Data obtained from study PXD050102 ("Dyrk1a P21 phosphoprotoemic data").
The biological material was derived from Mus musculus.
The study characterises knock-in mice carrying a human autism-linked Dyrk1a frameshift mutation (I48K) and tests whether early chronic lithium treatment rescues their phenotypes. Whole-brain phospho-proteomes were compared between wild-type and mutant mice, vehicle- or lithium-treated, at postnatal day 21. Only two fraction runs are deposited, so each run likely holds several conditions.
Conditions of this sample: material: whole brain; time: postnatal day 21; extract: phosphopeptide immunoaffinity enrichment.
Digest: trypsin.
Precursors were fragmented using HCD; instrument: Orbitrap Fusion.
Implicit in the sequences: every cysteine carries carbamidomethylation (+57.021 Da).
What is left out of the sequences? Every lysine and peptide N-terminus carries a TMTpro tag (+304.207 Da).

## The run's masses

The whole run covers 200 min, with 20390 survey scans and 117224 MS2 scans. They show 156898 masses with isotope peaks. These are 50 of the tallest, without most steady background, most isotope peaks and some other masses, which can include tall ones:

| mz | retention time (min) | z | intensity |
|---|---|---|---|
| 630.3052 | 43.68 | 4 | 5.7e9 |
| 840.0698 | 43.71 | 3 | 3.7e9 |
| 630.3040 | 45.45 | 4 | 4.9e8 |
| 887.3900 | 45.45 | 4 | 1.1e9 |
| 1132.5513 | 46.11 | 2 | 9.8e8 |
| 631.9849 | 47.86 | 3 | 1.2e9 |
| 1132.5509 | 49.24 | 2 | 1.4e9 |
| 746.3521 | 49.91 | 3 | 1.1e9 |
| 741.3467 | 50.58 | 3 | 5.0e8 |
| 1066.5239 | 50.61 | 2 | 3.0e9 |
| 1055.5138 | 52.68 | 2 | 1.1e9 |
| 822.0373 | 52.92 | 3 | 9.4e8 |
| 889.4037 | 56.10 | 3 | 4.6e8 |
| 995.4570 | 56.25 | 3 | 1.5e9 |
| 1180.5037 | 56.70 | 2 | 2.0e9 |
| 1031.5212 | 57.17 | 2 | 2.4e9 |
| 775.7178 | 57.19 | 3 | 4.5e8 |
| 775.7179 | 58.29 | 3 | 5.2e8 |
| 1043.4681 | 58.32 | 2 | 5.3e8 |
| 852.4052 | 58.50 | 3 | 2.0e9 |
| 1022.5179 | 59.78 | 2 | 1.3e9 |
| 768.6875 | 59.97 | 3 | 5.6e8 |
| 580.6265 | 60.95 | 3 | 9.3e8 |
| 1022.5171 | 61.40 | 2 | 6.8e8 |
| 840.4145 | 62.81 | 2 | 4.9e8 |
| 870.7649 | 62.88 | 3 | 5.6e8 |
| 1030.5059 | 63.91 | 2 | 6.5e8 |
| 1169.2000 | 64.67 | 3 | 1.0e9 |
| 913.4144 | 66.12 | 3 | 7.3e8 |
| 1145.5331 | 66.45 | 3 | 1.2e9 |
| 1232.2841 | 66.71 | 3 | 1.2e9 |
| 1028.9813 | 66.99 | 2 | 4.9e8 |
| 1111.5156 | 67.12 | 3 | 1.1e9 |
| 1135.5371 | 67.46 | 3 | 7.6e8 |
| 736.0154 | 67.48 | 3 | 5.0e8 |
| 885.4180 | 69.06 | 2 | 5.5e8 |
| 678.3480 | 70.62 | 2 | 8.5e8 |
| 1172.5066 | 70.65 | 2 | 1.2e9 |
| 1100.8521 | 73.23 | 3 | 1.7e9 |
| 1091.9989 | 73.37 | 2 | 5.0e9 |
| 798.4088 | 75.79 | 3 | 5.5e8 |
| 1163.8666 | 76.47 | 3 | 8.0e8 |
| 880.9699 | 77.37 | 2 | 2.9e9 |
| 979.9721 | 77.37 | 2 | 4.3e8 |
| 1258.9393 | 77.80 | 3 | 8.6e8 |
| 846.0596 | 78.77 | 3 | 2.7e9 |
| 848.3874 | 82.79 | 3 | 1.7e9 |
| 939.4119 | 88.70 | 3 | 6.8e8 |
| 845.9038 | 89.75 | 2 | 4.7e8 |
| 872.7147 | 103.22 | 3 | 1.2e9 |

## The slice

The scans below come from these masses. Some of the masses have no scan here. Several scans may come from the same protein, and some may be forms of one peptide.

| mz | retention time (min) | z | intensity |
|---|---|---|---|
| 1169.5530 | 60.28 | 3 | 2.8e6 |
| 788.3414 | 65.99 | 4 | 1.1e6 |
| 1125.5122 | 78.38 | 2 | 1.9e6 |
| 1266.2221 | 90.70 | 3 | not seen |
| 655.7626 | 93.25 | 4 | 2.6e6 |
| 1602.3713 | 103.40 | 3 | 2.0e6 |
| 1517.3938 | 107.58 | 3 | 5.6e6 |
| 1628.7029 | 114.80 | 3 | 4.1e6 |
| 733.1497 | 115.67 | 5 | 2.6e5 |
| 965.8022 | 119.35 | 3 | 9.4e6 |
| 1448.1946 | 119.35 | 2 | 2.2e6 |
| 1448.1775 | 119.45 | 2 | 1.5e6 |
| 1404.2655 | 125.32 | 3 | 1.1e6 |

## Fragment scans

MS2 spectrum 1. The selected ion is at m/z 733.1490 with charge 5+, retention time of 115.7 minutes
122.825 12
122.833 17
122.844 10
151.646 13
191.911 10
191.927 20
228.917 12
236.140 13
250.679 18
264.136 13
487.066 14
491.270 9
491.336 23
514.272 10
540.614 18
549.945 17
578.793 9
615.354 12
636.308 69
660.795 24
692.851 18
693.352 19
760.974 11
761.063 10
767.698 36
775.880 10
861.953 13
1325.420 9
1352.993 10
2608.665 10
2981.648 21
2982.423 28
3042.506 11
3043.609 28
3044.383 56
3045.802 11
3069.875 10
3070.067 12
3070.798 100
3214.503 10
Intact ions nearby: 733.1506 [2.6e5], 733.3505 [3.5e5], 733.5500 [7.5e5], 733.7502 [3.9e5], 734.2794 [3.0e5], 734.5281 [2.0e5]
Fragment ions: -
Possible peptides: no reliable match

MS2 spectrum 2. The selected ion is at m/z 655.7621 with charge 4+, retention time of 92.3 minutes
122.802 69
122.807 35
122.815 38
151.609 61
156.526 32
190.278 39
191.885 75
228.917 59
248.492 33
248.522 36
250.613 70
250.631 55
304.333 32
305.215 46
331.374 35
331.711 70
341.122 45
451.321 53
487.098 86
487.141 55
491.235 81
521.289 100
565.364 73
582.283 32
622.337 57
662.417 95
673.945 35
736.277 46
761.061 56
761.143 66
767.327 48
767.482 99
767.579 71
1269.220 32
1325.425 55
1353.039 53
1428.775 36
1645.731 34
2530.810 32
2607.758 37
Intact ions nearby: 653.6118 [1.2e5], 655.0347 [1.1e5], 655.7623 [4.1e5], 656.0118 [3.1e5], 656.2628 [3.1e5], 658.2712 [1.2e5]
Fragment ions: -
Possible peptides: unknown

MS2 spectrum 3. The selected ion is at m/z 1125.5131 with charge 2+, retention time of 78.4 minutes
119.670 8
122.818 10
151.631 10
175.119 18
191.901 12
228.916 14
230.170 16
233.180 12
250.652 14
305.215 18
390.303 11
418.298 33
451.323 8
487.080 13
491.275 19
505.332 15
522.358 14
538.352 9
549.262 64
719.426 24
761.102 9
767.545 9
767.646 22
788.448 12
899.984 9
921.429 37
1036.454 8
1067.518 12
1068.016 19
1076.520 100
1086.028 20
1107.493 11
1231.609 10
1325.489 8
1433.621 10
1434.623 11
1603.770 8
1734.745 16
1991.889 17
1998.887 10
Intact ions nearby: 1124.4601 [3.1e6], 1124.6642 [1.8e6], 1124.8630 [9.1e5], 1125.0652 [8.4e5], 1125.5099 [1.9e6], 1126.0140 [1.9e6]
Fragment ions:
  175.119 y1
  549.262 y5
  921.429 y9
  1036.454 y10
  1107.493 y11
  418.298 b1
  505.332 b2
  719.426 b4
  1433.621 y14-H3PO4
  1734.745 y17-H3PO4
  788.448 b5-H3PO4
  1231.609 b9-H3PO4
  1603.770 b13-H3PO4
  390.303 a1
  1076.520 precursor-H3PO4(2+)
  305.215 tag ion
  1434.623 y14-H3PO4+i
Possible peptides:
#1 LSVDS[Phospho]QEADSGLDSGTER (confident)

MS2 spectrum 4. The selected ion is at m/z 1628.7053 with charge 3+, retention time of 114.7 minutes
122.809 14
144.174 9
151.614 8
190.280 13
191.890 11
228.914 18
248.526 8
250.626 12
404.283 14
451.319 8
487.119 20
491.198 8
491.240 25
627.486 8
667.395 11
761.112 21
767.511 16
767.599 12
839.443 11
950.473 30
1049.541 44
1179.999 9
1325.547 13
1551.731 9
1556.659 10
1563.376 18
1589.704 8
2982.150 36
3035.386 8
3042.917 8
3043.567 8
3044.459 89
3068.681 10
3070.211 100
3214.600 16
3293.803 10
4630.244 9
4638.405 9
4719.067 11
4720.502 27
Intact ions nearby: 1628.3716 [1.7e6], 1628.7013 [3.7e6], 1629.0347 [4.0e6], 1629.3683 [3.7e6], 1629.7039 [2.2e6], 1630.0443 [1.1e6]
Fragment ions:
  451.319 y1
  667.395 y3
  839.443 y5
  404.283 b1
  950.473 b6
  1049.541 b7
Possible peptides:
#1 VESSENVPS[Phospho]PTHPPVVINAADDDEDDDDQFS[Phospho]EEGDESK with an M+1 precursor (tentative)
#2 VESSENVPSPT[Phospho]HPPVVINAADDDEDDDDQFS[Phospho]EEGDESK with an M+1 precursor (doubtful)

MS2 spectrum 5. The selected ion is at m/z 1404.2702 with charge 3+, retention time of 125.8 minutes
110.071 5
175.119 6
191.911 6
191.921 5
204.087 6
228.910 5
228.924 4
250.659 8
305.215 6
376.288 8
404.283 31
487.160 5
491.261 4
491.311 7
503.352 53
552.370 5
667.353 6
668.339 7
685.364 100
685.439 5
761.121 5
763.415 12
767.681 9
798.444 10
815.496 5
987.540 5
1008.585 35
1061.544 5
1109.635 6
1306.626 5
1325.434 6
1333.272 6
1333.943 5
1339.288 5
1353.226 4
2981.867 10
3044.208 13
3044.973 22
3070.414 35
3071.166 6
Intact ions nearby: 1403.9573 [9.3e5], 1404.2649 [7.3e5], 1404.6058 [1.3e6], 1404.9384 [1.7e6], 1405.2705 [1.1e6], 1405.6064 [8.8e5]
Fragment ions:
  175.119 y1
  491.261 y5
  685.364 y7
  798.444 y8
  1008.585 y10
  1109.635 y11
  404.283 b1
  503.352 b2
  815.496 b5
  987.540 b7
  667.353 y7-H2O
  668.339 y7-NH3
  376.288 a1
  110.071 Imm-H
  305.215 tag ion
Possible peptides:
#1 VVPSQGDS[Phospho]DS[Phospho]DTDSSQEENQVS[Phospho]EHTPLLPPSASAR (doubtful)
#2 VVPSQGDS[Phospho]DSDTDS[Phospho]SQEENQVS[Phospho]EHTPLLPPSASAR (doubtful)
#3 VVPSQGDS[Phospho]DSDTDSS[Phospho]QEENQVS[Phospho]EHTPLLPPSASAR (doubtful)
#4 VVPSQGDS[Phospho]DS[Phospho]DTDS[Phospho]SQEENQVSEHTPLLPPSASAR (doubtful)

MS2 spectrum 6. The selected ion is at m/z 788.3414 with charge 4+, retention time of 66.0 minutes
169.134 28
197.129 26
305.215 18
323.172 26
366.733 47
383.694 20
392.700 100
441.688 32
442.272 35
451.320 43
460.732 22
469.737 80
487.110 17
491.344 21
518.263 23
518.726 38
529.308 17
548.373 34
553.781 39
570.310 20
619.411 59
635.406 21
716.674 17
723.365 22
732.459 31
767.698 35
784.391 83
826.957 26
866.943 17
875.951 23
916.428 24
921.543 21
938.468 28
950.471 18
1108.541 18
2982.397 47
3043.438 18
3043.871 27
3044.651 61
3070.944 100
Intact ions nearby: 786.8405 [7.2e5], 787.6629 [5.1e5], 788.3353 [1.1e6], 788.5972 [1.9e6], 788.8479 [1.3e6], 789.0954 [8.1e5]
Fragment ions:
  451.320 y1
  619.411 y3
  442.272 b1
  529.308 b2
  441.688 b5(2+)
  518.726 b7(2+)
  784.391 b5-H3PO4
  392.700 b5-H3PO4(2+)
  938.468 b7-H3PO4
  469.737 b7-H3PO4(2+)
  518.263 b8-H3PO4(2+)
  553.781 b9-H3PO4(2+)
  169.134 internal-PV-CO
  197.129 internal-PV
  323.172 internal-PGPA
  305.215 tag ion
Possible peptides:
#1 HSAS[Phospho]DPGPAPVVNS[Phospho]SSRS[Phospho]SS[Phospho]PAK (doubtful)
#2 HSAS[Phospho]DPGPAPVVNS[Phospho]S[Phospho]SRSSS[Phospho]PAK (doubtful)
#3 HSAS[Phospho]DPGPAPVVNS[Phospho]SSRSS[Phospho]S[Phospho]PAK (doubtful)
#4 HSAS[Phospho]DPGPAPVVNSSSRS[Phospho]S[Phospho]S[Phospho]PAK (doubtful)

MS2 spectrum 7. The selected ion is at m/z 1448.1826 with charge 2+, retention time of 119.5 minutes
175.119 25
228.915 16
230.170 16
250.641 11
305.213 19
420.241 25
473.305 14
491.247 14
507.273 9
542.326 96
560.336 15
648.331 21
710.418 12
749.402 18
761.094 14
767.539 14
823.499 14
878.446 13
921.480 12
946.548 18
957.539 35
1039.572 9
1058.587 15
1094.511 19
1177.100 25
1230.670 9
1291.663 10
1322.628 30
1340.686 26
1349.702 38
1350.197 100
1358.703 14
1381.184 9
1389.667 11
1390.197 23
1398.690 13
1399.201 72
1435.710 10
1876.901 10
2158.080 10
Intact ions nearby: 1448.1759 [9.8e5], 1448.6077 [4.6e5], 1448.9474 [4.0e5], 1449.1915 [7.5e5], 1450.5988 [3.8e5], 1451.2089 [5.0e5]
Fragment ions:
  420.241 b1
  507.273 b2
  749.402 b4
  878.446 b5
  1094.511 b7
  1322.628 b9
  1435.710 b10
  946.548 y6-H3PO4
  1291.663 y9-H3PO4
  1177.100 b16-H3PO4(2+)
  1399.201 precursor-H3PO4(2+)
  305.213 tag ion
Possible peptides:
#1 DSLEETDIDIATEDKS[Phospho]PIDT (fairly confident)

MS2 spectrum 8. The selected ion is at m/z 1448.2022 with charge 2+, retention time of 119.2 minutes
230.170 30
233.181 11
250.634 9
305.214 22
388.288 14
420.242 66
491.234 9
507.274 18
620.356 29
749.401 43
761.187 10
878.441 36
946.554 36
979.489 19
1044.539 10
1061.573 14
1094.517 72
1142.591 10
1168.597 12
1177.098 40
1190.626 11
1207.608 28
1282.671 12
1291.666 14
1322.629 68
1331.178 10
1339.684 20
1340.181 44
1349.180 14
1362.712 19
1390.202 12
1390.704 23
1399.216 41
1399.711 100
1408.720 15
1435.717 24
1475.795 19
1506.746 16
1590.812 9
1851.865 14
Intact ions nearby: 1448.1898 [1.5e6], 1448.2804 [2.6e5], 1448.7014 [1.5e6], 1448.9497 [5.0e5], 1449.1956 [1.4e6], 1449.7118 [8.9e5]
Same precursor as scan 7 and at about the same time. Recurring here: scan 7's b1, b2, b4, b5, b7, b9 and b10.
Fragment ions:
  1044.539 y6
  420.242 b1
  507.274 b2
  620.356 b3
  749.401 b4
  878.441 b5
  979.489 b6
  1094.517 b7
  1207.608 b8
  1322.629 b9
  1435.717 b10
  1506.746 b11
  1851.865 b14
  1142.591 b15(2+)
  946.554 y6-H3PO4
  1061.573 y7-H3PO4
  1190.626 y8-H3PO4
  1291.666 y9-H3PO4
  1362.712 y10-H3PO4
  1475.795 y11-H3PO4
  1590.812 y12-H3PO4
  1177.098 b16-H3PO4(2+)
  1339.684 b19-H3PO4(2+)
  1399.216 precursor-H3PO4(2+)
  305.214 tag ion
  1340.181 b19-H3PO4(2+)+i
  1399.711 precursor-H3PO4(2+)+i
Possible peptides:
#1 DSLEETDIDIATEDKS[Phospho]PIDT (confident)

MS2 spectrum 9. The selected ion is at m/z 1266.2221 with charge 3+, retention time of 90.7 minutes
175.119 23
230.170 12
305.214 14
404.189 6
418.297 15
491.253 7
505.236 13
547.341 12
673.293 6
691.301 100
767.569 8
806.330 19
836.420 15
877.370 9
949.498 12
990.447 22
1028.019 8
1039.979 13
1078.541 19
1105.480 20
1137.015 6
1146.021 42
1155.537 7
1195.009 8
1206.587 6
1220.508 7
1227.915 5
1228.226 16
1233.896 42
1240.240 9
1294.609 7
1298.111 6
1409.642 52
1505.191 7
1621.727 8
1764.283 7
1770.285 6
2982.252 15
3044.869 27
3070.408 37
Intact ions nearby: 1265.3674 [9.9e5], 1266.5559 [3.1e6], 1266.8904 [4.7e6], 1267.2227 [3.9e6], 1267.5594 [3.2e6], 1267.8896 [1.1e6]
Fragment ions:
  175.119 y1
  404.189 y4
  505.236 y5
  691.301 y7
  418.297 b1
  547.341 b2
  836.420 b4
  949.498 b5
  1078.541 b6
  1294.609 b8
  1409.642 b9
  1621.727 b11
  673.293 y7-H2O
  1298.111 b18-H3PO4(2+)
  305.214 tag ion
Possible peptides:
#1 LECELESEDPDKGGNES[Phospho]DDLANGETGGDR (fairly confident)

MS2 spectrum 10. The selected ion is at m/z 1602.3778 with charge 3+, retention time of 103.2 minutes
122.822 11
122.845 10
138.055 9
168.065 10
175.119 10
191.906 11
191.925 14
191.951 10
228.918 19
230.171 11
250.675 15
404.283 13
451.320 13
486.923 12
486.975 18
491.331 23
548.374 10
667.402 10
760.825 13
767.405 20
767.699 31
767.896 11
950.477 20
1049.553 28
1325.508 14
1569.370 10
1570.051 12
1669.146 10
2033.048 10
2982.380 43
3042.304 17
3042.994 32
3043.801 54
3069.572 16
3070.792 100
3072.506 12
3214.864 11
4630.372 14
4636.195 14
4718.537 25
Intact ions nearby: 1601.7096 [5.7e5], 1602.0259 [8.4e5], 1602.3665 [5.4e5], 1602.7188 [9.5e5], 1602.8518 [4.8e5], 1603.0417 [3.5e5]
Fragment ions:
  451.320 y1
  667.402 y3
  1325.508 y21(2+)
  404.283 b1
  950.477 b6
  1049.553 b7
  2982.380 b25-NH3
Possible peptides:
#1 VESSENVPS[Phospho]PTHPPVVINAADDDEDDDDQFSEEGDESK with an M+2 precursor (doubtful)
#2 VESSENVPSPTHPPVVINAADDDEDDDDQFS[Phospho]EEGDESK with an M+2 precursor (doubtful)

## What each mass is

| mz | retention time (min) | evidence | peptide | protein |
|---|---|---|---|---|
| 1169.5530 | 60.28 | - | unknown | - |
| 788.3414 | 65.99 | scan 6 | HSAS[Phospho]DPGPAPVVNS[Phospho]SSRS[Phospho]SS[Phospho]PAK (only a guess) | Mia3, if the peptide is right |
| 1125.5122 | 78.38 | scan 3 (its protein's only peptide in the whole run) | LSVDS[Phospho]QEADSGLDSGTER | Arhgef11 (rests on one peptide) |
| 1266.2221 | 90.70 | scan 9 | LECELESEDPDKGGNES[Phospho]DDLANGETGGDR | Mia3 |
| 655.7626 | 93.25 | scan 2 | unknown | - |
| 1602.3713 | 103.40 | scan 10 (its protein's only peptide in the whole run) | VESSENVPS[Phospho]PTHPPVVINAADDDEDDDDQFSEEGDESK with an M+2 precursor (only a guess) | Zc3h11a, if the peptide is right (rests on one peptide) |
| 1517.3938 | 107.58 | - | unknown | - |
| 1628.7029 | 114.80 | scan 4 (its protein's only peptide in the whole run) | VESSENVPS[Phospho]PTHPPVVINAADDDEDDDDQFS[Phospho]EEGDESK with an M+1 precursor (uncertain) | Zc3h11a, if the peptide is right (rests on one peptide) |
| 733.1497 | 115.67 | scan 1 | unknown | - |
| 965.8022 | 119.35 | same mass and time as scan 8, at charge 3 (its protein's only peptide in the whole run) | DSLEETDIDIATEDKS[Phospho]PIDT | Pde4b (rests on one peptide) |
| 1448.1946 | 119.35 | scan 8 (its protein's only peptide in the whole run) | DSLEETDIDIATEDKS[Phospho]PIDT | Pde4b (rests on one peptide) |
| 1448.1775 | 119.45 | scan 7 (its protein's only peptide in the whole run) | DSLEETDIDIATEDKS[Phospho]PIDT | Pde4b (rests on one peptide) |
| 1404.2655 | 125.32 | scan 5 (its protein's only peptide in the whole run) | VVPSQGDS[Phospho]DS[Phospho]DTDSSQEENQVS[Phospho]EHTPLLPPSASAR (only a guess) | Rnf13, if the peptide is right (rests on one peptide) |